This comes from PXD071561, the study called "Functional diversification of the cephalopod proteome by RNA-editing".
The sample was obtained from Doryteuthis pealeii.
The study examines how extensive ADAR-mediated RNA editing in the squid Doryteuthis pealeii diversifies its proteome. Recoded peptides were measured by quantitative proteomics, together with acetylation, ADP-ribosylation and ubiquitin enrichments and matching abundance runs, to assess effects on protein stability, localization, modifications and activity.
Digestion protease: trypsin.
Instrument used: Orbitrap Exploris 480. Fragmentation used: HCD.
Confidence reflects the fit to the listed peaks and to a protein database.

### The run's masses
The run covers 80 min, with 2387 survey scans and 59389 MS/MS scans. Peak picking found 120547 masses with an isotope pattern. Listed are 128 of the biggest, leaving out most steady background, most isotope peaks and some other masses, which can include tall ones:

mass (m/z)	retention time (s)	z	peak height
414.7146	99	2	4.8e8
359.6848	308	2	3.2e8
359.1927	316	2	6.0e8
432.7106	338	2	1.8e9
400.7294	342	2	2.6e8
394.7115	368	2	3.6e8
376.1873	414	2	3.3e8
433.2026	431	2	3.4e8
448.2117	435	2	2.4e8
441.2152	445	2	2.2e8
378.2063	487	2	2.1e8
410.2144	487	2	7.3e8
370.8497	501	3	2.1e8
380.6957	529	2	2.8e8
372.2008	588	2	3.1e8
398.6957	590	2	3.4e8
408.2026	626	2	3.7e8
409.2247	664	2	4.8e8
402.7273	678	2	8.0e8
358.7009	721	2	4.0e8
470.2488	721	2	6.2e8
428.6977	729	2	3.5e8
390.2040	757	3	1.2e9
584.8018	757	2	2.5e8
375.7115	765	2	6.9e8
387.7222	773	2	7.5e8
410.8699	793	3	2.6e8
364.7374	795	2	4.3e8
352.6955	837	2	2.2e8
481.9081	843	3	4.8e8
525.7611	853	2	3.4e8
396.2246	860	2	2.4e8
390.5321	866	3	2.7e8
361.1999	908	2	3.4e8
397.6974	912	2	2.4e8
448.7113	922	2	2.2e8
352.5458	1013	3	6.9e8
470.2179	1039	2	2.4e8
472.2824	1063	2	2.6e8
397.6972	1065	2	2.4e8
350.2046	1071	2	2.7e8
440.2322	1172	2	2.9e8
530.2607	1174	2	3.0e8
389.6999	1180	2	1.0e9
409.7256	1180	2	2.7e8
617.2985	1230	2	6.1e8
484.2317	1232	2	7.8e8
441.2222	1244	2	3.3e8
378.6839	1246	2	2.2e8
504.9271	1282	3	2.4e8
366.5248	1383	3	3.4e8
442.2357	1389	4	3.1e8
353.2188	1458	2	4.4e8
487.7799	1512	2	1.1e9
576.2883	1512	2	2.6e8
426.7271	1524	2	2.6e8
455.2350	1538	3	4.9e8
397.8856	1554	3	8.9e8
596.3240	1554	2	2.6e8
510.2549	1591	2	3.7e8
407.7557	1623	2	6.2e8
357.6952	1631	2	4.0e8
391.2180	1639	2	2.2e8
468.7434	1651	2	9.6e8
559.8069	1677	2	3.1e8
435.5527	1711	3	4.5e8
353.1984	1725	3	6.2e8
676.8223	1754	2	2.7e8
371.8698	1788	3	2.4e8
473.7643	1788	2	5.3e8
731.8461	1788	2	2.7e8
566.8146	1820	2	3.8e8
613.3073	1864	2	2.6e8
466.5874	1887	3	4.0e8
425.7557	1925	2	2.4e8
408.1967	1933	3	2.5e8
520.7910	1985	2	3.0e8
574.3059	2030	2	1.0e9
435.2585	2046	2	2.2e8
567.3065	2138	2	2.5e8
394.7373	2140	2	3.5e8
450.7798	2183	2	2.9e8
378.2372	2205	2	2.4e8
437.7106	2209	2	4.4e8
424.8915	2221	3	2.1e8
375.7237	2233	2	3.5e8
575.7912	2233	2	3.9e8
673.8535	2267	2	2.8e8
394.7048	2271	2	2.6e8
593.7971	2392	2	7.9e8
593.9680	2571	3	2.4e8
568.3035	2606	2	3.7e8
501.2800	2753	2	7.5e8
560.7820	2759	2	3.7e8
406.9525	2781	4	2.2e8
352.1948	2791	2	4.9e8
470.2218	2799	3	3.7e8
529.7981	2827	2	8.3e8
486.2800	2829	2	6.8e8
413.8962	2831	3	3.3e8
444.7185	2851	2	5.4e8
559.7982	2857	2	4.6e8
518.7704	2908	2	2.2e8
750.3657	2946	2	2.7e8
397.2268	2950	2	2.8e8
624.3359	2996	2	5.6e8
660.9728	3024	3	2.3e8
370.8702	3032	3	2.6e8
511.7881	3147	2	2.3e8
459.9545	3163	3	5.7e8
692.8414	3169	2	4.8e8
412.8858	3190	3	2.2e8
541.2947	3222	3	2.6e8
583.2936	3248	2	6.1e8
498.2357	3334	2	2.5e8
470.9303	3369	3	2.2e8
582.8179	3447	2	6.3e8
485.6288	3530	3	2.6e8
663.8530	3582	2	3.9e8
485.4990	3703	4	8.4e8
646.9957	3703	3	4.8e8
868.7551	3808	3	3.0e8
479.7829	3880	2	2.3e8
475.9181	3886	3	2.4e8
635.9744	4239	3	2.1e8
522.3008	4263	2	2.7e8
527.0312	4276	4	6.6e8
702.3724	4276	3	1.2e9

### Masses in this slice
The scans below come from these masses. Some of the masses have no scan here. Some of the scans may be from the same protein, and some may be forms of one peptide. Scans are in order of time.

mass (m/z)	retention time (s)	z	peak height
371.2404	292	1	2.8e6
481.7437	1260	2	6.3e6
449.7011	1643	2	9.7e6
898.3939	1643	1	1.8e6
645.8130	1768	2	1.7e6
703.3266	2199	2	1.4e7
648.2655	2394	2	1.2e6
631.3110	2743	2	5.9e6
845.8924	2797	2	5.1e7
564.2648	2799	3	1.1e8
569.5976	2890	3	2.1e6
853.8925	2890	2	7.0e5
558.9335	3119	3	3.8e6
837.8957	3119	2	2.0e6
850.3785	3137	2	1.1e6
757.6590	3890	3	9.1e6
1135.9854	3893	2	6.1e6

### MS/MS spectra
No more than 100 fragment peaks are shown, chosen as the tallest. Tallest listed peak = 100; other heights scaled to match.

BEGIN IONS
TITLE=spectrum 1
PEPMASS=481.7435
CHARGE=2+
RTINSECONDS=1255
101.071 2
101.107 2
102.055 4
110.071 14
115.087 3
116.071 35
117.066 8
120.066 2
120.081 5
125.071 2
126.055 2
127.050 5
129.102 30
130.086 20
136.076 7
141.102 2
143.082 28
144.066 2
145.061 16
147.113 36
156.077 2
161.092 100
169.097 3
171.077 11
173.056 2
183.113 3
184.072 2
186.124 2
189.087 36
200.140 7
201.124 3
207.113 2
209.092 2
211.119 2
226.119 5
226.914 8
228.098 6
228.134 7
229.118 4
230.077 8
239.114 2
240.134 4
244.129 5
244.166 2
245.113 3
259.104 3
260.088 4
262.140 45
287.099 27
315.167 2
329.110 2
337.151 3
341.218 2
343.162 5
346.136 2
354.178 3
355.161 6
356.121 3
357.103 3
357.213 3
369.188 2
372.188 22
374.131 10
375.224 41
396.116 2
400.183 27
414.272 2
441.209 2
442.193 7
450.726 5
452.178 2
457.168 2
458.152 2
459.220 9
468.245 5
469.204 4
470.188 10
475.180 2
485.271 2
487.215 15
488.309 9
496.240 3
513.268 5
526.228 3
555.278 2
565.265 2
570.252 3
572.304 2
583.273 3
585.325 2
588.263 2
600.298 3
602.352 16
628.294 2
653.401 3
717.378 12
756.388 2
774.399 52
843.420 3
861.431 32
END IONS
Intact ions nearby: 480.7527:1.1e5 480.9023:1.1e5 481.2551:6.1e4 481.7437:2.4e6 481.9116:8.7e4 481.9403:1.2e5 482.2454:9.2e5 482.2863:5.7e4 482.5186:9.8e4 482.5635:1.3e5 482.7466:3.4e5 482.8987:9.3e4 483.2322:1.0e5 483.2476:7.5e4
Fragment matches:
m/z 147.113: y1
m/z 262.140: y2
m/z 375.224: y3
m/z 488.309: y4
m/z 602.352: y5
m/z 717.378: y6
m/z 774.399: y7
m/z 861.431: y8
m/z 189.087: b2
m/z 475.180: b5
m/z 588.263: b6
m/z 129.102: y1-H2O
m/z 130.086: y1-NH3
m/z 244.129: y2-H2O
m/z 245.113: y2-NH3
m/z 357.213: y3-H2O
m/z 585.325: y5-NH3
m/z 756.388: y7-H2O
m/z 843.420: y8-H2O
m/z 171.077: b2-H2O
m/z 228.098: b3-H2O
m/z 457.168: b5-H2O
m/z 458.152: b5-NH3
m/z 570.252: b6-H2O
m/z 161.092: a2
m/z 117.066: int(SG-CO)
m/z 127.050: int(SG-H2O)
m/z 145.061: int(SG)
m/z 173.056: int(GD)
m/z 200.140: int(NI-CO)
m/z 201.124: int(ID-CO)
m/z 228.134: int(NI)
m/z 229.118: int(ID)
m/z 230.077: int(DN)
m/z 260.088: int(SGD)
m/z 287.099: int(GDN)
m/z 341.218: int(NII)
m/z 343.162: int(DNI)
m/z 374.131: int(SGDN)
m/z 400.183: int(GDNI)
m/z 101.107: immonium K
Possible sequences: {"TSGDNIIDK": "very strong, 99%"}
Source protein: Calexcitin B (Q95P71, Doryteuthis pealeii)

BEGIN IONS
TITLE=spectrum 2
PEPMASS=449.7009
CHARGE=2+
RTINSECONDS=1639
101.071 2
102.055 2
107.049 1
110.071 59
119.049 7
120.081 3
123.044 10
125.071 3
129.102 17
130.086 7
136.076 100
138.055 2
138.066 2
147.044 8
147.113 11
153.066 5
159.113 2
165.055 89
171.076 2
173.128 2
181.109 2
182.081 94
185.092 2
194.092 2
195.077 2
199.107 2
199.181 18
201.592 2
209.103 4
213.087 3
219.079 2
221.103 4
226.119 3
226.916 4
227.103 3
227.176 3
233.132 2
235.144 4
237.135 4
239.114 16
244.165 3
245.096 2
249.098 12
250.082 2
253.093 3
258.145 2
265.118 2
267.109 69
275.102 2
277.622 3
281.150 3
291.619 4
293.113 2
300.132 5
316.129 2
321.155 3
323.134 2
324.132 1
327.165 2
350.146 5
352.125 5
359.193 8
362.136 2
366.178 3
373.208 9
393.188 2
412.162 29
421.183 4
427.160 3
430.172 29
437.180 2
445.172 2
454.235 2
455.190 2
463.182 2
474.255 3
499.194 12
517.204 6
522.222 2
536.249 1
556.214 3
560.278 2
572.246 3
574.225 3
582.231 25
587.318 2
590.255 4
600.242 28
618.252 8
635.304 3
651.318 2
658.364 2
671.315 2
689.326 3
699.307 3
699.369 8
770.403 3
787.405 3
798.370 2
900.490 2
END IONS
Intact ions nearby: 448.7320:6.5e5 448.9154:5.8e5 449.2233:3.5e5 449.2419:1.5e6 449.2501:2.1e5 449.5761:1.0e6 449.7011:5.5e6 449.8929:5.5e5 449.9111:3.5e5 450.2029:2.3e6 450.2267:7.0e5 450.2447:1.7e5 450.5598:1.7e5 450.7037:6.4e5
Fragment matches:
m/z 182.081: y1
m/z 281.150: y2
m/z 267.109: b2
m/z 430.172: b3
m/z 517.204: b4
m/z 618.252: b5
m/z 249.098: b2-H2O
m/z 412.162: b3-H2O
m/z 499.194: b4-H2O
m/z 600.242: b5-H2O
m/z 699.307: b6-H2O
m/z 239.114: a2
m/z 590.255: a5
m/z 265.118: int(EY-CO)
m/z 275.102: int(EY-H2O)
m/z 293.113: int(EY)
m/z 102.055: immonium E
m/z 110.071: immonium H
m/z 136.076: immonium Y
Possible sequences: {"HEYSTVY": "strong, 95%"}
Source protein: Calexcitin B (Q95P71, Doryteuthis pealeii)

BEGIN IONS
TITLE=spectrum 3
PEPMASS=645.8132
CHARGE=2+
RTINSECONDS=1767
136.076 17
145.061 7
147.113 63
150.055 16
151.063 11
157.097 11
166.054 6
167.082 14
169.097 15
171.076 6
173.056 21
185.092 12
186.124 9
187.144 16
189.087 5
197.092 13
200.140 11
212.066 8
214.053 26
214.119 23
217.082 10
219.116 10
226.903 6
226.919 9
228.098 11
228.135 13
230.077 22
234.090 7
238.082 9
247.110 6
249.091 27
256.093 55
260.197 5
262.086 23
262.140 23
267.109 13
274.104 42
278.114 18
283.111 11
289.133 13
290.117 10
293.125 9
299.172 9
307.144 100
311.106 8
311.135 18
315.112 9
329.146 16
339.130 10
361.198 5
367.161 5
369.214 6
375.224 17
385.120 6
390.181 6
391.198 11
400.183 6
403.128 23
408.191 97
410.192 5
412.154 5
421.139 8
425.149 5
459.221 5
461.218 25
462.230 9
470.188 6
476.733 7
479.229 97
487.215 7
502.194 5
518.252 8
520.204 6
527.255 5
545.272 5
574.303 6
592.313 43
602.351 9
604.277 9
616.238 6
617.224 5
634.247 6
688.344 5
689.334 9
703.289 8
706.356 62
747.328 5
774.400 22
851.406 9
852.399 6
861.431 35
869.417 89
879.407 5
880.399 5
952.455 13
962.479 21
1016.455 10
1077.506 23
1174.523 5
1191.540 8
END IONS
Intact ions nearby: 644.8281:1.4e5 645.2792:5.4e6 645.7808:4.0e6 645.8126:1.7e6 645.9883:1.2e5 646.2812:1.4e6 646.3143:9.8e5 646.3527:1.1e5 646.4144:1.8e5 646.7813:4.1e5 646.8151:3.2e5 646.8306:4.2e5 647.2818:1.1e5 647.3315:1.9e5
Against scan 1, this peptide measures about 328.14 Da heavier. The peaks in common include that scan's y1, y2, y3, y5, y7 and y8.
Fragment matches:
m/z 147.113: y1
m/z 262.140: y2
m/z 375.224: y3
m/z 602.351: y5
m/z 774.400: y7
m/z 861.431: y8
m/z 962.479: y9
m/z 1077.506: y10
m/z 1191.540: y11
m/z 214.119: b2
m/z 329.146: b3
m/z 1174.523: y11-NH3
m/z 197.092: b2-NH3
m/z 311.135: b3-H2O
m/z 186.124: a2
Possible sequences: {"VNDTSGDNIIDK": "very strong, 99%"}
Source protein: Calexcitin B (Q95P71, Doryteuthis pealeii)

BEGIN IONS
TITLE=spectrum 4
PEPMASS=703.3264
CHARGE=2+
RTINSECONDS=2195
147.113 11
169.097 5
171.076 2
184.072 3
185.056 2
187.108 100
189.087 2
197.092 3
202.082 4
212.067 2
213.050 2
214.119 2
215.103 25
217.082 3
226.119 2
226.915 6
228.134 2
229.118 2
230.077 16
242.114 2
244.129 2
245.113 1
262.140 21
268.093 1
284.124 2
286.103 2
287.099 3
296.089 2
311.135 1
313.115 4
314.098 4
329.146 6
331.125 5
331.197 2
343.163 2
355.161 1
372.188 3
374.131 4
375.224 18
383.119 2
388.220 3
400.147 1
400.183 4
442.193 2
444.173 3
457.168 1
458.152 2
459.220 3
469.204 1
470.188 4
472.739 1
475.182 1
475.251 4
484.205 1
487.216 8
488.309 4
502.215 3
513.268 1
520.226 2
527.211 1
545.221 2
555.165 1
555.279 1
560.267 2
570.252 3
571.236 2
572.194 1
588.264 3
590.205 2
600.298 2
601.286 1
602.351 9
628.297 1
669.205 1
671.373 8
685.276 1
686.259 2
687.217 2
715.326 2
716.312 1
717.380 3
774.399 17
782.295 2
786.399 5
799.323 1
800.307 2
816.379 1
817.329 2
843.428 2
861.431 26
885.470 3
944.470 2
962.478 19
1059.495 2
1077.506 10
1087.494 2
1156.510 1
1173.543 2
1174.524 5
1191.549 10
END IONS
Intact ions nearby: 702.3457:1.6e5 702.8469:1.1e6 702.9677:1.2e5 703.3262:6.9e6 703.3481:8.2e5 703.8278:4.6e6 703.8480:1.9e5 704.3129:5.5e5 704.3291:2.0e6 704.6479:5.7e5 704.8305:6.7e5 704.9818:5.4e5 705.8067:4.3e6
Compared with scan 3, this peptide measures about 115.03 Da heavier. Recurring here: that scan's y2, y3, y5, y7, y8, y9, y10 and y11. Moved by the same mass: that scan's b2 to 329.146 (b3 here), b3 to 444.173 (b4 here).
Fragment matches:
m/z 147.113: y1
m/z 262.140: y2
m/z 375.224: y3
m/z 488.309: y4
m/z 602.351: y5
m/z 717.380: y6
m/z 774.399: y7
m/z 861.431: y8
m/z 962.478: y9
m/z 1077.506: y10
m/z 1191.549: y11
m/z 215.103: b2
m/z 329.146: b3
m/z 444.173: b4
m/z 545.221: b5
m/z 244.129: y2-H2O
m/z 245.113: y2-NH3
m/z 843.428: y8-H2O
m/z 944.470: y9-H2O
m/z 472.739: y9-H2O++
m/z 1059.495: y10-H2O
m/z 1173.543: y11-H2O
m/z 1174.524: y11-NH3
m/z 197.092: b2-H2O
m/z 311.135: b3-H2O
m/z 527.211: b5-H2O
m/z 187.108: a2
m/z 171.076: int(TS-H2O)
m/z 189.087: int(TS)
m/z 202.082: int(ND-CO)
m/z 214.119: int(VN)
m/z 217.082: int(DT)
m/z 228.134: int(NI)
m/z 229.118: int(ID)
m/z 230.077: int(ND)
m/z 287.099: int(GDN)
m/z 313.115: int(NDT-H2O)
m/z 331.125: int(NDT)
m/z 343.163: int(DNI)
m/z 374.131: int(SGDN)
m/z 400.183: int(GDNI)
Possible sequences: {"DVNDTSGDNIIDK": "very strong, 99%"}
Source protein: Calexcitin B (Q95P71, Doryteuthis pealeii)

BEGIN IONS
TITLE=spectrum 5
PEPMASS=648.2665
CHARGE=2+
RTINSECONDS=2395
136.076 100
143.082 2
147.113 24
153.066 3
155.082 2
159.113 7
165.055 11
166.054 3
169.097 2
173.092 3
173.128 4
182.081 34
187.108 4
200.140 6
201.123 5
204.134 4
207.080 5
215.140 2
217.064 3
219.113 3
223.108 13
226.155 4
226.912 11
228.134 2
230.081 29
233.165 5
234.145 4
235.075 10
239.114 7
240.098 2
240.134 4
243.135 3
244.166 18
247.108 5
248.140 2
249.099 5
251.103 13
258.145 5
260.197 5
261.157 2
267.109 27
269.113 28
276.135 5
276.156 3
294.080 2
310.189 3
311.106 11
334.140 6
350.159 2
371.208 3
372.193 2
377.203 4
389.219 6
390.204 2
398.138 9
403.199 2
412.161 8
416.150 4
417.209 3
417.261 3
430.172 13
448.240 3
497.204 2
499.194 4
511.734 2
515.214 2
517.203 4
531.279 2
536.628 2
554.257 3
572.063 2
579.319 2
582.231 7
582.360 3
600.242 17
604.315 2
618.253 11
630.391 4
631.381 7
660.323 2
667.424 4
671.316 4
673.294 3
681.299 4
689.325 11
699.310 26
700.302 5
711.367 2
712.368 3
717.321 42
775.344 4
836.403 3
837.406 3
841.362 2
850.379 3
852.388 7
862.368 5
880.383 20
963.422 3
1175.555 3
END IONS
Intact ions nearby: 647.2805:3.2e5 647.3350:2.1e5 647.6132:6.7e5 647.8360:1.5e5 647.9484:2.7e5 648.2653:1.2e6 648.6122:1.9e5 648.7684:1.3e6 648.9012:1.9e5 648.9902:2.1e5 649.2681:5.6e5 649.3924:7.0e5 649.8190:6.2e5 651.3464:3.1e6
Compared with scan 2, this peptide measures about 397.13 Da heavier. The peaks in common include that scan's b2, b3, b4, b5 and y1.
Fragment matches:
m/z 182.081: y1
m/z 269.113: y2
m/z 416.150: y3
m/z 267.109: b2
m/z 430.172: b3
m/z 517.203: b4
m/z 618.253: b5
m/z 717.321: b6
m/z 880.383: b7
m/z 251.103: y2-H2O
m/z 398.138: y3-H2O
m/z 515.214: y4-CH4SO
m/z 249.099: b2-H2O
m/z 412.161: b3-H2O
m/z 499.194: b4-H2O
m/z 600.242: b5-H2O
m/z 699.310: b6-H2O
m/z 350.159: b6-H2O++
m/z 862.368: b7-H2O
m/z 963.422: b8-CH4SO
m/z 239.114: a2
m/z 689.325: a6
m/z 852.388: a7
m/z 173.128: int(TV-CO)
m/z 201.123: int(TV)
m/z 207.080: int(M(ox)S-CO)
m/z 217.064: int(M(ox)S-H2O)
m/z 235.075: int(M(ox)S)
m/z 311.106: int(YM(ox))
m/z 497.204: int(VYM(ox)S)
m/z 136.076: immonium Y
Possible sequences: {"HEYSTVYM(ox)SY": "very strong, 99%"}
Source protein: Calexcitin B (Q95P71, Doryteuthis pealeii)

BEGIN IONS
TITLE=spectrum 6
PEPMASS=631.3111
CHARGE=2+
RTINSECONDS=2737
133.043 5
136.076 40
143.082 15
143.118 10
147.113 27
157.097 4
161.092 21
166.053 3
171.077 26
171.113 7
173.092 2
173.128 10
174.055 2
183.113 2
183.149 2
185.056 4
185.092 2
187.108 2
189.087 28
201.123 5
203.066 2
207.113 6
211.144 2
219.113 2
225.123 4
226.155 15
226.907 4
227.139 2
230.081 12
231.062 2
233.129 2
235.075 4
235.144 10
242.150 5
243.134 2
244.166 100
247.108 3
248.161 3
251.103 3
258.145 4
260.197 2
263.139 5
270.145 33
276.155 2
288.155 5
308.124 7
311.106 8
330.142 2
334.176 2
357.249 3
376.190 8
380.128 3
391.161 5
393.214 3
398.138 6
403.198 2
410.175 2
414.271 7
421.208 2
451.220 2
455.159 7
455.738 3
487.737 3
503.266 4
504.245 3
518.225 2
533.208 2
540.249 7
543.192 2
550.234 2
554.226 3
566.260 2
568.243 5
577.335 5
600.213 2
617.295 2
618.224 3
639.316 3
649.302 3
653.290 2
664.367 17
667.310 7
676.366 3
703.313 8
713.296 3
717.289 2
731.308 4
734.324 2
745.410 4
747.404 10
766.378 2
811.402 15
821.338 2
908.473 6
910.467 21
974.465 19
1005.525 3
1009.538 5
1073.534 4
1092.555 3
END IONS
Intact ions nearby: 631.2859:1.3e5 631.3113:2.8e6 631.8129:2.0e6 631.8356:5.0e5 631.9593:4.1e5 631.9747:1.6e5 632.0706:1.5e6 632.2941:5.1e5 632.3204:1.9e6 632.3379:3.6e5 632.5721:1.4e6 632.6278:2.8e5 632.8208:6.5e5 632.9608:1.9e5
Fragment matches:
m/z 147.113: y1
m/z 244.166: y2
m/z 357.249: y3
m/z 414.271: y4
m/z 577.335: y5
m/z 664.367: y6
m/z 811.402: y7
m/z 974.465: y8
m/z 487.737: y8++
m/z 1073.534: y9
m/z 189.087: b2
m/z 288.155: b3
m/z 451.220: b4
m/z 226.155: y2-H2O
m/z 227.139: y2-NH3
m/z 747.404: y7-CH4SO
m/z 910.467: y8-CH4SO
m/z 455.738: y8-CH4SO++
m/z 1009.538: y9-CH4SO
m/z 171.077: b2-H2O
m/z 270.145: b3-H2O
m/z 161.092: a2
m/z 143.118: int(GI-CO)
m/z 171.113: int(GI)
m/z 173.128: int(TV-CO)
m/z 183.113: int(TV-H2O)
m/z 183.149: int(IP-CO)
m/z 201.123: int(TV)
m/z 211.144: int(IP)
m/z 235.075: int(M(ox)S)
m/z 235.144: int(VY-CO)
m/z 251.103: int(SY)
m/z 263.139: int(VY)
m/z 308.124: int(SYG)
m/z 311.106: int(YM(ox))
m/z 334.176: int(YGI)
m/z 380.128: int(YM(ox)S-H2O)
m/z 398.138: int(YM(ox)S)
m/z 410.175: int(VYM(ox))
m/z 421.208: int(SYGI)
m/z 455.159: int(M(ox)SYG)
m/z 136.076: immonium Y
Possible sequences: {"STVYM(ox)SYGIPK": "very strong, 99%"}
Source protein: Calexcitin B (Q95P71, Doryteuthis pealeii)

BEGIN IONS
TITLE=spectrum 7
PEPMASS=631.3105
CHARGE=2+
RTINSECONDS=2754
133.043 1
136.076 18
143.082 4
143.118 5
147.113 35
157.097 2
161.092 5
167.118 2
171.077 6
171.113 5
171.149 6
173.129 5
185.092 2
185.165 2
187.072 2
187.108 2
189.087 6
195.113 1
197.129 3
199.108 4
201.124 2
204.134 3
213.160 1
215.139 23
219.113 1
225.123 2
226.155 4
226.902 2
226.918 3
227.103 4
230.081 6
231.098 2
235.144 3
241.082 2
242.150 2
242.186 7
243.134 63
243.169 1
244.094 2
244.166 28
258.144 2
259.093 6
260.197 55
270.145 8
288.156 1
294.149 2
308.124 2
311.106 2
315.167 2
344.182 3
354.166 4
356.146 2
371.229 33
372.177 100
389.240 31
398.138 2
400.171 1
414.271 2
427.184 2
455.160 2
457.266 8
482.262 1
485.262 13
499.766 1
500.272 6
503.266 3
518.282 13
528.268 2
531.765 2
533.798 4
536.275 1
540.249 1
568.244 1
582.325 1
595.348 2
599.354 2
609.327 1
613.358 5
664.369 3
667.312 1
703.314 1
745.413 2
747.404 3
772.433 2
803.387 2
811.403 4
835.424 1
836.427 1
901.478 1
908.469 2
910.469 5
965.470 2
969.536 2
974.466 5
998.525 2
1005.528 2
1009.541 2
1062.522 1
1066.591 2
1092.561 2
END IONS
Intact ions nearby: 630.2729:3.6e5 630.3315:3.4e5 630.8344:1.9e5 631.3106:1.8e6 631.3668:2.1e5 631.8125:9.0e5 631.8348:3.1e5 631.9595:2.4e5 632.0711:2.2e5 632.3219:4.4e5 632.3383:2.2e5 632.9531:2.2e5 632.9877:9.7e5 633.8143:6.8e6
The same precursor as scan 6 and at about the same time. The peaks in common include that scan's b2, b3, y1, y2, y4, y6, y7 and y8.
Fragment matches:
m/z 147.113: y1
m/z 244.166: y2
m/z 414.271: y4
m/z 664.369: y6
m/z 811.403: y7
m/z 974.466: y8
m/z 189.087: b2
m/z 288.156: b3
m/z 226.155: y2-H2O
m/z 747.404: y7-CH4SO
m/z 910.469: y8-CH4SO
m/z 1009.541: y9-CH4SO
m/z 528.268: y9-H2O++
m/z 171.077: b2-H2O
m/z 270.145: b3-H2O
m/z 161.092: a2
m/z 136.076: immonium Y
Possible sequences: {"STVYM(ox)SYGIPK": "very strong, 99%"}
Source protein: Calexcitin B (Q95P71, Doryteuthis pealeii)

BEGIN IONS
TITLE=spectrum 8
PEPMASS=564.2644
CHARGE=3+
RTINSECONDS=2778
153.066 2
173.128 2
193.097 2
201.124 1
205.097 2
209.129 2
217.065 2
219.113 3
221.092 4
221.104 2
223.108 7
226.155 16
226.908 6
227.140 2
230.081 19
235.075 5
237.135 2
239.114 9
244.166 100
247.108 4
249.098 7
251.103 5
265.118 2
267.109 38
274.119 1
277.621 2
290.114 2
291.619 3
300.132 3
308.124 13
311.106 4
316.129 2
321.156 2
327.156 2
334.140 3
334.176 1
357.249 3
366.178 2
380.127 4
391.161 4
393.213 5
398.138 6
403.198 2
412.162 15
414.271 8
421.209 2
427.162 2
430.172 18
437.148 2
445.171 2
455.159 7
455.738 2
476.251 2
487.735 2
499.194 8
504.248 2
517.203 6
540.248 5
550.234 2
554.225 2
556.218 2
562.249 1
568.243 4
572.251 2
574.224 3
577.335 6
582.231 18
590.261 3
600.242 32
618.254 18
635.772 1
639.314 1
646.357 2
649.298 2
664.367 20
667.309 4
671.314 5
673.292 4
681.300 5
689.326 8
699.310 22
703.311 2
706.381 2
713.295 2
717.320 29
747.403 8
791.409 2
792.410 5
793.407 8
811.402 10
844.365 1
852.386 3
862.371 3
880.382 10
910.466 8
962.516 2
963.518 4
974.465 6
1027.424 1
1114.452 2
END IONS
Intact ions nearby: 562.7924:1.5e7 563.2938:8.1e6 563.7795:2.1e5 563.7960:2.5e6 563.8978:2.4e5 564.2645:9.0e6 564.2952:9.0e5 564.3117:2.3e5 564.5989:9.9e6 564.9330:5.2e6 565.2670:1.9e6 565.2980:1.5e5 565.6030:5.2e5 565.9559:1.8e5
Compared with scan 5, this peptide measures about 395.25 Da heavier. Shared peaks include that scan's b2, b3, b4, b5, b6 and b7. Moved by the same mass: that scan's y1 to 577.335 (y5 here), y2 to 664.367 (y6 here), y3 to 811.402 (y7 here).
Fragment matches:
m/z 244.166: y2
m/z 357.249: y3
m/z 414.271: y4
m/z 577.335: y5
m/z 664.367: y6
m/z 811.402: y7
m/z 974.465: y8
m/z 487.735: y8++
m/z 421.209: y11+++
m/z 267.109: b2
m/z 430.172: b3
m/z 517.203: b4
m/z 618.254: b5
m/z 717.320: b6
m/z 880.382: b7
m/z 1027.424: b8
m/z 1114.452: b9
m/z 226.155: y2-H2O
m/z 227.140: y2-NH3
m/z 646.357: y6-H2O
m/z 747.403: y7-CH4SO
m/z 910.466: y8-CH4SO
m/z 455.738: y8-CH4SO++
m/z 249.098: b2-H2O
m/z 412.162: b3-H2O
m/z 499.194: b4-H2O
m/z 600.242: b5-H2O
m/z 699.310: b6-H2O
m/z 862.371: b7-H2O
m/z 239.114: a2
m/z 590.261: a5
m/z 689.326: a6
m/z 852.386: a7
m/z 173.128: int(TV-CO)
m/z 193.097: int(YG-CO)
m/z 201.124: int(TV)
m/z 217.065: int(M(ox)S-H2O)
m/z 221.092: int(YG)
m/z 223.108: int(YS-CO)
m/z 235.075: int(M(ox)S)
m/z 251.103: int(YS)
m/z 290.114: int(SYG-H2O)
m/z 308.124: int(SYG)
m/z 311.106: int(YM(ox))
m/z 334.176: int(YGI)
m/z 380.127: int(YM(ox)S-H2O)
m/z 398.138: int(YM(ox)S)
m/z 455.159: int(M(ox)SYG)
Possible sequences: {"HEYSTVYM(ox)SYGIPK": "very strong, 99%"}
Source protein: Calexcitin B (Q95P71, Doryteuthis pealeii)

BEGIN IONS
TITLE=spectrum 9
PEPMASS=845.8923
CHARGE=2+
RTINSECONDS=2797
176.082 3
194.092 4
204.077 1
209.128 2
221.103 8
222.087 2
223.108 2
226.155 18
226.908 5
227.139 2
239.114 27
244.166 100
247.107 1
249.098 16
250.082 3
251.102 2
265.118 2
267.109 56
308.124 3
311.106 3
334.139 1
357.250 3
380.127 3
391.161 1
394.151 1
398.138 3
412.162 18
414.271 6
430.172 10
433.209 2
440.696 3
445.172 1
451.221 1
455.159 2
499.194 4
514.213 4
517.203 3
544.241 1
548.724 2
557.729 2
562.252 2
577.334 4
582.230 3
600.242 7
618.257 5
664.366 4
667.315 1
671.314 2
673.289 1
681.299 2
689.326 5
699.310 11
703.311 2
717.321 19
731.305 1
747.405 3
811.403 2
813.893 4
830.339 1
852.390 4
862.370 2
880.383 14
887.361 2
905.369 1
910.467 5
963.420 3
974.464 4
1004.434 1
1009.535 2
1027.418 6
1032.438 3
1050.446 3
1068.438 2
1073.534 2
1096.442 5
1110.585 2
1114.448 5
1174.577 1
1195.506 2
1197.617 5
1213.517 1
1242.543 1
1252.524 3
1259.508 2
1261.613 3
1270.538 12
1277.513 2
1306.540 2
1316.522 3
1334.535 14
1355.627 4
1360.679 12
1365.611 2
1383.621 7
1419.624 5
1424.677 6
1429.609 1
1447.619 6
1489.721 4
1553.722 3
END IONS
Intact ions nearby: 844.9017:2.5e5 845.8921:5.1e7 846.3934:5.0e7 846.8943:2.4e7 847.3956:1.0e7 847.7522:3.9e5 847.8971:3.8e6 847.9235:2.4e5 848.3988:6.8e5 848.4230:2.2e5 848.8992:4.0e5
The same neutral mass as scan 8, in a different charge state and at about the same time. Shared peaks include scan 8's b9, y2, y3, y4, y5, y6, y7 and y8.
Fragment matches:
m/z 244.166: y2
m/z 357.250: y3
m/z 414.271: y4
m/z 577.334: y5
m/z 664.366: y6
m/z 811.403: y7
m/z 974.464: y8
m/z 1073.534: y9
m/z 1174.577: y10
m/z 1261.613: y11
m/z 1424.677: y12
m/z 1553.722: y13
m/z 267.109: b2
m/z 430.172: b3
m/z 517.203: b4
m/z 618.257: b5
m/z 717.321: b6
m/z 880.383: b7
m/z 440.696: b7++
m/z 1027.418: b8
m/z 514.213: b8++
m/z 1114.448: b9
m/z 557.729: b9++
m/z 1277.513: b10
m/z 1334.535: b11
m/z 1447.619: b12
m/z 226.155: y2-H2O
m/z 227.139: y2-NH3
m/z 747.405: y7-CH4SO
m/z 910.467: y8-CH4SO
m/z 1009.535: y9-CH4SO
m/z 1110.585: y10-CH4SO
m/z 1197.617: y11-CH4SO
m/z 1360.679: y12-CH4SO
m/z 1489.721: y13-CH4SO
m/z 249.098: b2-H2O
m/z 412.162: b3-H2O
m/z 499.194: b4-H2O
m/z 600.242: b5-H2O
m/z 699.310: b6-H2O
m/z 862.370: b7-H2O
m/z 963.420: b8-CH4SO
m/z 1050.446: b9-CH4SO
m/z 1096.442: b9-H2O
m/z 548.724: b9-H2O++
m/z 1213.517: b10-CH4SO
m/z 1259.508: b10-H2O
m/z 1270.538: b11-CH4SO
m/z 1316.522: b11-H2O
m/z 1383.621: b12-CH4SO
m/z 1429.609: b12-H2O
m/z 239.114: a2
m/z 689.326: a6
m/z 852.390: a7
m/z 1306.540: a11
m/z 1419.624: a12
m/z 813.893: prec-CH4SO++
m/z 223.108: int(YS-CO)
m/z 251.102: int(YS)
m/z 308.124: int(SYG)
m/z 311.106: int(YM(ox))
m/z 380.127: int(YM(ox)S-H2O)
m/z 398.138: int(YM(ox)S)
m/z 451.221: int(YSTV)
m/z 455.159: int(M(ox)SYG)
Possible sequences: {"HEYSTVYM(ox)SYGIPK": "very strong, 99%"}
Source protein: Calexcitin B (Q95P71, Doryteuthis pealeii)

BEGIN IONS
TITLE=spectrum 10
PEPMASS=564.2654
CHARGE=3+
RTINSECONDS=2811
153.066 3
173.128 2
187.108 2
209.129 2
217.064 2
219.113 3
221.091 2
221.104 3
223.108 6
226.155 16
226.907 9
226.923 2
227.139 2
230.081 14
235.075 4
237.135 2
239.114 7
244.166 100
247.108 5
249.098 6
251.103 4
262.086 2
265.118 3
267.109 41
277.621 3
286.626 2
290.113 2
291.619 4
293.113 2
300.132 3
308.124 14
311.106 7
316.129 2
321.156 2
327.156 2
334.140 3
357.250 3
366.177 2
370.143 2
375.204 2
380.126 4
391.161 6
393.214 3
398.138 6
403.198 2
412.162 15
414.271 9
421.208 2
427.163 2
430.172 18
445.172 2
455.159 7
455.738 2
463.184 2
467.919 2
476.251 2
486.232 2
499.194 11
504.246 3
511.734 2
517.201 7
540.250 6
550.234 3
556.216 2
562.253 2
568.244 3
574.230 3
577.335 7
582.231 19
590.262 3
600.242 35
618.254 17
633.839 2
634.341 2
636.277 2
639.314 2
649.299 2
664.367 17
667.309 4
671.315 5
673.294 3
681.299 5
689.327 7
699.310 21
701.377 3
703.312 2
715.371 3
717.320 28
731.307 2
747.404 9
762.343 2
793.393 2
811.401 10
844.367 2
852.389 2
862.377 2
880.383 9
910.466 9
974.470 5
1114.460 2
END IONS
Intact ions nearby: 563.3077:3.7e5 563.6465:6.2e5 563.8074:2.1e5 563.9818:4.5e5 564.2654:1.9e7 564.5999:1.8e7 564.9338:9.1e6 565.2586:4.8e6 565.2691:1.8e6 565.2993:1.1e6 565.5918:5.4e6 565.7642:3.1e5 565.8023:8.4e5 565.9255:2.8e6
Same precursor as scan 8. The peaks in common include scan 8's y2, y3, y4, y5, y6, y7, y8 and y11+++.
Fragment matches:
m/z 244.166: y2
m/z 357.250: y3
m/z 414.271: y4
m/z 577.335: y5
m/z 664.367: y6
m/z 811.401: y7
m/z 974.470: y8
m/z 421.208: y11+++
m/z 267.109: b2
m/z 430.172: b3
m/z 517.201: b4
m/z 618.254: b5
m/z 717.320: b6
m/z 880.383: b7
m/z 1114.460: b9
m/z 226.155: y2-H2O
m/z 227.139: y2-NH3
m/z 747.404: y7-CH4SO
m/z 793.393: y7-H2O
m/z 910.466: y8-CH4SO
m/z 249.098: b2-H2O
m/z 412.162: b3-H2O
m/z 499.194: b4-H2O
m/z 600.242: b5-H2O
m/z 699.310: b6-H2O
m/z 862.377: b7-H2O
m/z 239.114: a2
m/z 689.327: a6
m/z 852.389: a7
m/z 217.064: int(M(ox)S-H2O)
m/z 221.091: int(YG)
m/z 223.108: int(YS-CO)
m/z 235.075: int(M(ox)S)
m/z 251.103: int(YS)
m/z 265.118: int(EY-CO)
m/z 290.113: int(SYG-H2O)
m/z 293.113: int(EY)
m/z 308.124: int(SYG)
m/z 311.106: int(YM(ox))
m/z 380.126: int(YM(ox)S-H2O)
m/z 398.138: int(YM(ox)S)
m/z 455.159: int(M(ox)SYG)
Possible sequences: {"HEYSTVYM(ox)SYGIPK": "very strong, 99%"}
Source protein: Calexcitin B (Q95P71, Doryteuthis pealeii)

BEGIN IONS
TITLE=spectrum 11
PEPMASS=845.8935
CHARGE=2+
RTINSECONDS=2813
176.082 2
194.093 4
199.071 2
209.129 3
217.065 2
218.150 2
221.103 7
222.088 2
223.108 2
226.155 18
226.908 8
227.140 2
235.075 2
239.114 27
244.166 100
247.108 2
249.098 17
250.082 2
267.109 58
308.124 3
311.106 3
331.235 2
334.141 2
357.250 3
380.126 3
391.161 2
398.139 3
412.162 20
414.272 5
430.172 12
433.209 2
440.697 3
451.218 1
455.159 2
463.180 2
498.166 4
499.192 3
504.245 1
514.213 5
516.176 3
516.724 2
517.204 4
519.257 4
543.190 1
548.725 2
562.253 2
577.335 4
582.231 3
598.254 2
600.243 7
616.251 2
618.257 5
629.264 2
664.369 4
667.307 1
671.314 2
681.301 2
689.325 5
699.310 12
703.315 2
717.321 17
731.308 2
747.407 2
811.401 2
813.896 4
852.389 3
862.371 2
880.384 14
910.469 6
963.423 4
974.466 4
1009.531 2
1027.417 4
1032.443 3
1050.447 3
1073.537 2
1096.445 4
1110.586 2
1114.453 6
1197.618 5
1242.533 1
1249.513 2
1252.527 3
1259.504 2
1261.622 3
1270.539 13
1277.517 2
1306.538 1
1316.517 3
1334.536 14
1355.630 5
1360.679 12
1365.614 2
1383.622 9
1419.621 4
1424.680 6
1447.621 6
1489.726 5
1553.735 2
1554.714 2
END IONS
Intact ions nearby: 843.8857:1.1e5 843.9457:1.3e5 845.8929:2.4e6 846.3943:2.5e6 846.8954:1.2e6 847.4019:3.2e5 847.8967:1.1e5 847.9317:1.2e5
The same neutral mass as scan 8, at another charge. Recurring here: scan 8's b9, y2, y3, y4, y5, y6, y7 and y8.
Fragment matches:
m/z 244.166: y2
m/z 357.250: y3
m/z 414.272: y4
m/z 577.335: y5
m/z 664.369: y6
m/z 811.401: y7
m/z 974.466: y8
m/z 1073.537: y9
m/z 1261.622: y11
m/z 1424.680: y12
m/z 267.109: b2
m/z 430.172: b3
m/z 517.204: b4
m/z 618.257: b5
m/z 717.321: b6
m/z 880.384: b7
m/z 440.697: b7++
m/z 1027.417: b8
m/z 514.213: b8++
m/z 1114.453: b9
m/z 1277.517: b10
m/z 1334.536: b11
m/z 1447.621: b12
m/z 226.155: y2-H2O
m/z 227.140: y2-NH3
m/z 747.407: y7-CH4SO
m/z 910.469: y8-CH4SO
m/z 1009.531: y9-CH4SO
m/z 1110.586: y10-CH4SO
m/z 1197.618: y11-CH4SO
m/z 1360.679: y12-CH4SO
m/z 1489.726: y13-CH4SO
m/z 249.098: b2-H2O
m/z 412.162: b3-H2O
m/z 499.192: b4-H2O
m/z 600.243: b5-H2O
m/z 699.310: b6-H2O
m/z 862.371: b7-H2O
m/z 963.423: b8-CH4SO
m/z 1050.447: b9-CH4SO
m/z 1096.445: b9-H2O
m/z 548.725: b9-H2O++
m/z 1259.504: b10-H2O
m/z 1270.539: b11-CH4SO
m/z 1316.517: b11-H2O
m/z 1383.622: b12-CH4SO
m/z 239.114: a2
m/z 689.325: a6
m/z 852.389: a7
m/z 1249.513: a10
m/z 1306.538: a11
m/z 1419.621: a12
m/z 813.896: prec-CH4SO++
m/z 217.065: int(M(ox)S-H2O)
m/z 235.075: int(M(ox)S)
m/z 308.124: int(SYG)
m/z 311.106: int(YM(ox))
m/z 380.126: int(YM(ox)S-H2O)
m/z 398.139: int(YM(ox)S)
m/z 451.218: int(YSTV)
m/z 455.159: int(M(ox)SYG)
Possible sequences: {"HEYSTVYM(ox)SYGIPK": "very strong, 99%"}
Source protein: Calexcitin B (Q95P71, Doryteuthis pealeii)

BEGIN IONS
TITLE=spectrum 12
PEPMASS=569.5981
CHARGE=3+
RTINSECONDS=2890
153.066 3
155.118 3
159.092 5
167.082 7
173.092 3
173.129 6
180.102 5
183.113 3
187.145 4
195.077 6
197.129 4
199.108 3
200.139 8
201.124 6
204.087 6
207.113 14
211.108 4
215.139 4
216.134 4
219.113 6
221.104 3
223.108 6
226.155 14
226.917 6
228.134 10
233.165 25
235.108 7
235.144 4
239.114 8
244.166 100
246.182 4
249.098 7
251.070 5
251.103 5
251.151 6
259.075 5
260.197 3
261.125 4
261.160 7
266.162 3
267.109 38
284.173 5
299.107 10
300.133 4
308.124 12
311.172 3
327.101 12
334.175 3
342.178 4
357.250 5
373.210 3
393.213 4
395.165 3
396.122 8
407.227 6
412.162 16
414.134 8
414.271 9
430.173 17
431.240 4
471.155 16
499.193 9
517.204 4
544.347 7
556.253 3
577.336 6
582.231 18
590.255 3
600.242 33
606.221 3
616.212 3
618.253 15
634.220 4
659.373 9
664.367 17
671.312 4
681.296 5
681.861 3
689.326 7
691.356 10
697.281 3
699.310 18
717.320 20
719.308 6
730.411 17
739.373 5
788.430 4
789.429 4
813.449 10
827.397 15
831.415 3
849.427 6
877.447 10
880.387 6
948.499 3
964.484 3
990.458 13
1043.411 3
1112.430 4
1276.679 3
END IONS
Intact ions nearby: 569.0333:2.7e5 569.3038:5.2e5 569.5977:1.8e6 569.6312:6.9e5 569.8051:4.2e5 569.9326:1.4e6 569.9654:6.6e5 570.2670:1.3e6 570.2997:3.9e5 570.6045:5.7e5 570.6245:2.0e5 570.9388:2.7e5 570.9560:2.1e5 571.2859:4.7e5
Compared with scan 10, this peptide measures about 16.00 Da heavier. The peaks in common include scan 10's b5, b6, b7, y2, y3, y4, y5 and y6. Shifted by that mass: that scan's y7 to 827.397, y8 to 990.458.
Fragment matches:
m/z 244.166: y2
m/z 357.250: y3
m/z 414.271: y4
m/z 577.336: y5
m/z 664.367: y6
m/z 827.397: y7
m/z 990.458: y8
m/z 267.109: b2
m/z 430.173: b3
m/z 517.204: b4
m/z 618.253: b5
m/z 717.320: b6
m/z 880.387: b7
m/z 1043.411: b8
m/z 226.155: y2-H2O
m/z 249.098: b2-H2O
m/z 412.162: b3-H2O
m/z 499.193: b4-H2O
m/z 600.242: b5-H2O
m/z 699.310: b6-H2O
m/z 1112.430: b9-H2O
m/z 239.114: a2
m/z 590.255: a5
m/z 689.326: a6
m/z 173.129: int(TV-CO)
m/z 183.113: int(TV-H2O)
m/z 201.124: int(TV)
m/z 223.108: int(YS-CO)
m/z 251.070: int(M(diox)S)
m/z 251.103: int(YS)
m/z 299.107: int(YM(diox)-CO)
m/z 308.124: int(SYG)
m/z 327.101: int(YM(diox))
m/z 334.175: int(YGI)
m/z 396.122: int(YM(diox)S-H2O)
m/z 414.134: int(YM(diox)S)
m/z 471.155: int(M(diox)SYG)
Possible sequences: {"HEYSTVYM(diox)SYGIPK": "strong, 90%"}
Source protein: Calexcitin B (Q95P71, Doryteuthis pealeii)

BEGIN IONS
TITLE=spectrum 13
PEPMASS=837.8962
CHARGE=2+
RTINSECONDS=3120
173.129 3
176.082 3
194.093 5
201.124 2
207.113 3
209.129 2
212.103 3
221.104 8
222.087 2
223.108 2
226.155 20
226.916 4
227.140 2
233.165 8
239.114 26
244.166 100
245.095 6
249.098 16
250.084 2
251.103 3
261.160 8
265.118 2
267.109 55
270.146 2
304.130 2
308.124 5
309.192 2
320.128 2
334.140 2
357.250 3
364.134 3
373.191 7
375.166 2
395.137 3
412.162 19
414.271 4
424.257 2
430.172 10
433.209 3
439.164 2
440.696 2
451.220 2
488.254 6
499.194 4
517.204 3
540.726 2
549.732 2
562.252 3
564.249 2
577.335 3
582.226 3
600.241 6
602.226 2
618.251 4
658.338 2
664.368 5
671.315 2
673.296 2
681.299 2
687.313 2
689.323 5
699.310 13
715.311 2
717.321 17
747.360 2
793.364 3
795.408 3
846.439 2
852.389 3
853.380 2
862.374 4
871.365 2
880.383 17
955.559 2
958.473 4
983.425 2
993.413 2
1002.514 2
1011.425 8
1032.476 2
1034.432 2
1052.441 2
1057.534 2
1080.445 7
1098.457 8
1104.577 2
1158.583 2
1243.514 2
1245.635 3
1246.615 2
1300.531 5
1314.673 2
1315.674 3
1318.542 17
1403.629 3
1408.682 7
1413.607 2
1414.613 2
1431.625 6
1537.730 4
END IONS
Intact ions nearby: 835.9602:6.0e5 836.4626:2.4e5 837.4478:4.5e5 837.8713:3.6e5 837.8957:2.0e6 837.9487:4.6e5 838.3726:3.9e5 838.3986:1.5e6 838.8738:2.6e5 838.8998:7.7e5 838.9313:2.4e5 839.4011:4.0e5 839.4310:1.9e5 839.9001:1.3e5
Compared with scan 9, this peptide measures about 15.99 Da lighter. The peaks in common include scan 9's b6, b7, b7++, y2, y3, y4, y5 and y6. Moved by the same mass, divided by the ion's charge: that scan's b8 to 1011.425, b9 to 1098.457, b9++ to 549.732, b11 to 1318.542, b12 to 1431.625.
Fragment matches:
m/z 244.166: y2
m/z 357.250: y3
m/z 414.271: y4
m/z 577.335: y5
m/z 664.368: y6
m/z 795.408: y7
m/z 958.473: y8
m/z 1057.534: y9
m/z 1158.583: y10
m/z 1408.682: y12
m/z 1537.730: y13
m/z 267.109: b2
m/z 430.172: b3
m/z 517.204: b4
m/z 618.251: b5
m/z 717.321: b6
m/z 880.383: b7
m/z 440.696: b7++
m/z 1011.425: b8
m/z 1098.457: b9
m/z 549.732: b9++
m/z 1318.542: b11
m/z 1431.625: b12
m/z 226.155: y2-H2O
m/z 227.140: y2-NH3
m/z 249.098: b2-H2O
m/z 412.162: b3-H2O
m/z 499.194: b4-H2O
m/z 600.241: b5-H2O
m/z 699.310: b6-H2O
m/z 862.374: b7-H2O
m/z 993.413: b8-H2O
m/z 1080.445: b9-H2O
m/z 540.726: b9-H2O++
m/z 1243.514: b10-H2O
m/z 1300.531: b11-H2O
m/z 1413.607: b12-H2O
m/z 239.114: a2
m/z 689.323: a6
m/z 852.389: a7
m/z 983.425: a8
m/z 1403.629: a12
m/z 173.129: int(TV-CO)
m/z 201.124: int(TV)
m/z 223.108: int(YS-CO)
m/z 251.103: int(YS)
m/z 308.124: int(SYG)
m/z 439.164: int(MSYG)
m/z 451.220: int(YSTV)
m/z 1414.613: b12-H2O iso1
Possible sequences: {"HEYSTVYMSYGIPK": "very strong, 99%"}
Source protein: Calexcitin B (Q95P71, Doryteuthis pealeii)

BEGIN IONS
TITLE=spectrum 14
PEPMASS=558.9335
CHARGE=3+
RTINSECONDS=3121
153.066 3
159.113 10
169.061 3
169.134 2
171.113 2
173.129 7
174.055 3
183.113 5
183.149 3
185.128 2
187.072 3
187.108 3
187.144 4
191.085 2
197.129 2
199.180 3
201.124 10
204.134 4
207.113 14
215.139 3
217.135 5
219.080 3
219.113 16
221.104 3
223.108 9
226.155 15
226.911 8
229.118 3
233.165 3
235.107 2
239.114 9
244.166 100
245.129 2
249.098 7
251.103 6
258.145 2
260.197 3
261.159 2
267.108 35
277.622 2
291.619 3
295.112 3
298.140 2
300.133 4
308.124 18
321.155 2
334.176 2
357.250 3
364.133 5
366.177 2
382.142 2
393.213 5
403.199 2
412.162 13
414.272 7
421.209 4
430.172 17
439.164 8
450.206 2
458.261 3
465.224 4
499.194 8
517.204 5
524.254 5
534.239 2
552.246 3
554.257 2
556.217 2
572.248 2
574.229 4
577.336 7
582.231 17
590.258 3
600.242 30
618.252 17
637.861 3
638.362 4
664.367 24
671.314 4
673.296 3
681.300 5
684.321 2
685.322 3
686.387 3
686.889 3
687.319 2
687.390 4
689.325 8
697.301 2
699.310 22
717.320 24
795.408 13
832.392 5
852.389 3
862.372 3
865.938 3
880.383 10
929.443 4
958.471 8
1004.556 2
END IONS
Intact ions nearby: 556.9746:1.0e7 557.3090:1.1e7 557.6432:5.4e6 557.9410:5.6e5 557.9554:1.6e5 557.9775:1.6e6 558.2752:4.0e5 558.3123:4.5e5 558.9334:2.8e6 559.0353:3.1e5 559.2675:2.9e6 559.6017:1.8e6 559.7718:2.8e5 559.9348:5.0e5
The same neutral mass as scan 13, at another charge and at about the same time. The peaks in common include scan 13's b7, y2, y3, y4, y5, y6, y7 and y8.
Fragment matches:
m/z 244.166: y2
m/z 357.250: y3
m/z 414.272: y4
m/z 577.336: y5
m/z 664.367: y6
m/z 795.408: y7
m/z 958.471: y8
m/z 267.108: b2
m/z 430.172: b3
m/z 517.204: b4
m/z 618.252: b5
m/z 717.320: b6
m/z 880.383: b7
m/z 226.155: y2-H2O
m/z 249.098: b2-H2O
m/z 412.162: b3-H2O
m/z 499.194: b4-H2O
m/z 600.242: b5-H2O
m/z 699.310: b6-H2O
m/z 862.372: b7-H2O
m/z 239.114: a2
m/z 590.258: a5
m/z 689.325: a6
m/z 852.389: a7
m/z 171.113: int(GI)
m/z 173.129: int(TV-CO)
m/z 183.113: int(TV-H2O)
m/z 191.085: int(MS-CO)
m/z 201.124: int(TV)
m/z 219.080: int(MS)
m/z 223.108: int(YS-CO)
m/z 251.103: int(YS)
m/z 295.112: int(YM)
m/z 308.124: int(SYG)
m/z 334.176: int(YGI)
m/z 364.133: int(YMS-H2O)
m/z 382.142: int(YMS)
m/z 421.209: int(SYGI)
m/z 439.164: int(MSYG)
Possible sequences: {"HEYSTVYMSYGIPK": "very strong, 99%"}
Source protein: Calexcitin B (Q95P71, Doryteuthis pealeii)

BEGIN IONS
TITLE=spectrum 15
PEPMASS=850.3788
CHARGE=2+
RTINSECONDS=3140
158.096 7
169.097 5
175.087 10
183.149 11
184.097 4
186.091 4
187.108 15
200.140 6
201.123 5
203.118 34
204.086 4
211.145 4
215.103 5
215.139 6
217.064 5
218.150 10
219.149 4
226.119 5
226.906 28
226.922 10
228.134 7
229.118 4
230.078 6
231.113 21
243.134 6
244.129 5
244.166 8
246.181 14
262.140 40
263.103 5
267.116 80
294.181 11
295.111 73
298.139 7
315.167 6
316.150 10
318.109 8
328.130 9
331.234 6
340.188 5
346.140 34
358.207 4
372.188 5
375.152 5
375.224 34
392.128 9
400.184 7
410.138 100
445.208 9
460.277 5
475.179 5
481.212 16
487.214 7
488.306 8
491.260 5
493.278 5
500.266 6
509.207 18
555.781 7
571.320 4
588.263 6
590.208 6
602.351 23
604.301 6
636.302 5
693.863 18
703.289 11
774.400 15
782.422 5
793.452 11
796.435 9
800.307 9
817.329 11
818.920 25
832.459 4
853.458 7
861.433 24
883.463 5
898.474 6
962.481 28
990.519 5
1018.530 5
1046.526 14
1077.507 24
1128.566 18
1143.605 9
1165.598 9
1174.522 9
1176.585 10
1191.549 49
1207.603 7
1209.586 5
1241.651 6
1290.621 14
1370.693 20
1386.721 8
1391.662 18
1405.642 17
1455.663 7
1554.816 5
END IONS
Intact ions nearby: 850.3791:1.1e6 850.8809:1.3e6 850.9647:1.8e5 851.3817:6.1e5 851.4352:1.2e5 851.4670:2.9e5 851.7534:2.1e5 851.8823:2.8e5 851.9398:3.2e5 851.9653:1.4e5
Compared with scan 4, this peptide measures about 294.10 Da heavier. The peaks in common include that scan's y3, y4, y5, y7, y8, y9, y10 and y11. Moved by the same mass: that scan's b2 to 509.207 (b4 here).
Fragment matches:
m/z 262.140: y2
m/z 375.224: y3
m/z 488.306: y4
m/z 602.351: y5
m/z 774.400: y7
m/z 861.433: y8
m/z 962.481: y9
m/z 1077.507: y10
m/z 1191.549: y11
m/z 1290.621: y12
m/z 1405.642: y13
m/z 295.111: b2
m/z 410.138: b3
m/z 509.207: b4
m/z 244.129: y2-H2O
m/z 1174.522: y11-NH3
m/z 231.113: b2-CH4SO
m/z 346.140: b3-CH4SO
m/z 392.128: b3-H2O
m/z 445.208: b4-CH4SO
m/z 267.116: a2
m/z 481.212: a4
m/z 187.108: int(DV-CO)
m/z 200.140: int(NI-CO)
m/z 201.123: int(ID-CO)
m/z 215.103: int(DV)
m/z 228.134: int(NI)
m/z 229.118: int(ID)
m/z 230.078: int(ND)
m/z 263.103: int(FD)
m/z 400.184: int(GDNI)
Possible sequences: {"M(ox)FDVNDTSGDNIIDK": "very strong, 99%"}
Source protein: Calexcitin B (Q95P71, Doryteuthis pealeii)

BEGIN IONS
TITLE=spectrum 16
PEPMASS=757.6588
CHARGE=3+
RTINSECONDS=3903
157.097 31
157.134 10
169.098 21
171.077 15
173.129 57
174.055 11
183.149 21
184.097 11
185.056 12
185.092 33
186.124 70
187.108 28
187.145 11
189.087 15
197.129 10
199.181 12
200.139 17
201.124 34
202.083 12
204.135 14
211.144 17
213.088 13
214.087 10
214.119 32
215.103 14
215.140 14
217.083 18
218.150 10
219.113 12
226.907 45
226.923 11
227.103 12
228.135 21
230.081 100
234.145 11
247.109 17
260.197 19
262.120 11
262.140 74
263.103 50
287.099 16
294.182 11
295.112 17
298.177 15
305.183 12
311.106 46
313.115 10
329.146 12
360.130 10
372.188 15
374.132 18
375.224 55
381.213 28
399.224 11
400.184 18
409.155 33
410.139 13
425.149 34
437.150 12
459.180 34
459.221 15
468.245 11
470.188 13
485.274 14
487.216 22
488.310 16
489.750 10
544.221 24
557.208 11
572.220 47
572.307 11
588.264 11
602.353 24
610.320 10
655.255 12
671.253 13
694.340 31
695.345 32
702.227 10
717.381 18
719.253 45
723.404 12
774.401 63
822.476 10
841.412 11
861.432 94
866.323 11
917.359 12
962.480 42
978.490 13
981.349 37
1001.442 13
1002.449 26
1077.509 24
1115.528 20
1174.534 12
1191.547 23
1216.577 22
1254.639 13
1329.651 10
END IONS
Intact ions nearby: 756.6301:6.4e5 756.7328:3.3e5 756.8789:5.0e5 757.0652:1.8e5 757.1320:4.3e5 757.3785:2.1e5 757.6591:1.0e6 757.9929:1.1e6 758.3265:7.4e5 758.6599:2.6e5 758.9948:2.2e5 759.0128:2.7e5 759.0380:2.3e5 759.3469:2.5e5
Relative to scan 15, the neutral mass is about 571.21 Da heavier. The peaks in common include that scan's y3, y4, y5, y7, y8, y9, y10 and y11. Moved by the same mass: scan 15's b2 to 866.323 (b6 here), b3 to 981.349 (b7 here).
Fragment matches:
m/z 262.140: y2
m/z 375.224: y3
m/z 488.310: y4
m/z 602.353: y5
m/z 717.381: y6
m/z 774.401: y7
m/z 861.432: y8
m/z 962.480: y9
m/z 1077.509: y10
m/z 1191.547: y11
m/z 311.106: b2
m/z 425.149: b3
m/z 572.220: b4
m/z 719.253: b5
m/z 866.323: b6
m/z 981.349: b7
m/z 1174.534: y11-NH3
m/z 247.109: b2-CH4SO
m/z 655.255: b5-CH4SO
m/z 702.227: b5-NH3
m/z 544.221: a4
m/z 287.099: int(GDN)
m/z 329.146: int(DVN)
m/z 374.132: int(SGDN)
m/z 400.184: int(GDNI)
m/z 409.155: int(M(ox)NF)
m/z 410.139: int(M(ox)FD)
m/z 557.208: int(FM(ox)FD)
Possible sequences: {"YM(ox)NFM(ox)FDVNDTSGDNIIDK": "very strong, 99%"}
Source protein: Calexcitin B (Q95P71, Doryteuthis pealeii)

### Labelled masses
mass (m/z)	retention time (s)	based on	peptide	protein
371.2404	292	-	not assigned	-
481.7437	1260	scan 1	TSGDNIIDK	Calexcitin B (Q95P71)
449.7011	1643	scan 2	HEYSTVY	Calexcitin B (Q95P71)
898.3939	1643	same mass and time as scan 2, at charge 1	HEYSTVY	Calexcitin B (Q95P71)
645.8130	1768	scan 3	VNDTSGDNIIDK	Calexcitin B (Q95P71)
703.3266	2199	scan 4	DVNDTSGDNIIDK	Calexcitin B (Q95P71)
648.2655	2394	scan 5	HEYSTVYM(ox)SY	Calexcitin B (Q95P71)
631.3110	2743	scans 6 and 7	STVYM(ox)SYGIPK	Calexcitin B (Q95P71)
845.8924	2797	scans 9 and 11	HEYSTVYM(ox)SYGIPK	Calexcitin B (Q95P71)
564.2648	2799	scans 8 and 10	HEYSTVYM(ox)SYGIPK	Calexcitin B (Q95P71)
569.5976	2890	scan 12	HEYSTVYM(diox)SYGIPK	Calexcitin B (Q95P71)
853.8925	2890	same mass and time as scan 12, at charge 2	HEYSTVYM(diox)SYGIPK	Calexcitin B (Q95P71)
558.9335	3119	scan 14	HEYSTVYMSYGIPK	Calexcitin B (Q95P71)
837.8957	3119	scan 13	HEYSTVYMSYGIPK	Calexcitin B (Q95P71)
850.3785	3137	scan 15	M(ox)FDVNDTSGDNIIDK	Calexcitin B (Q95P71)
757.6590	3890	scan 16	YM(ox)NFM(ox)FDVNDTSGDNIIDK	Calexcitin B (Q95P71)
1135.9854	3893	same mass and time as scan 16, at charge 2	YM(ox)NFM(ox)FDVNDTSGDNIIDK	Calexcitin B (Q95P71)

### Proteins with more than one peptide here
- Scans 1, 2, 3, 4, 5, 6, 7, 8, 9, 10, 11, 12, 13, 14, 15 and 16: 9 peptides of Calexcitin B (Q95P71, Doryteuthis pealeii). These scans cover residues 110-142 of its 191 residues.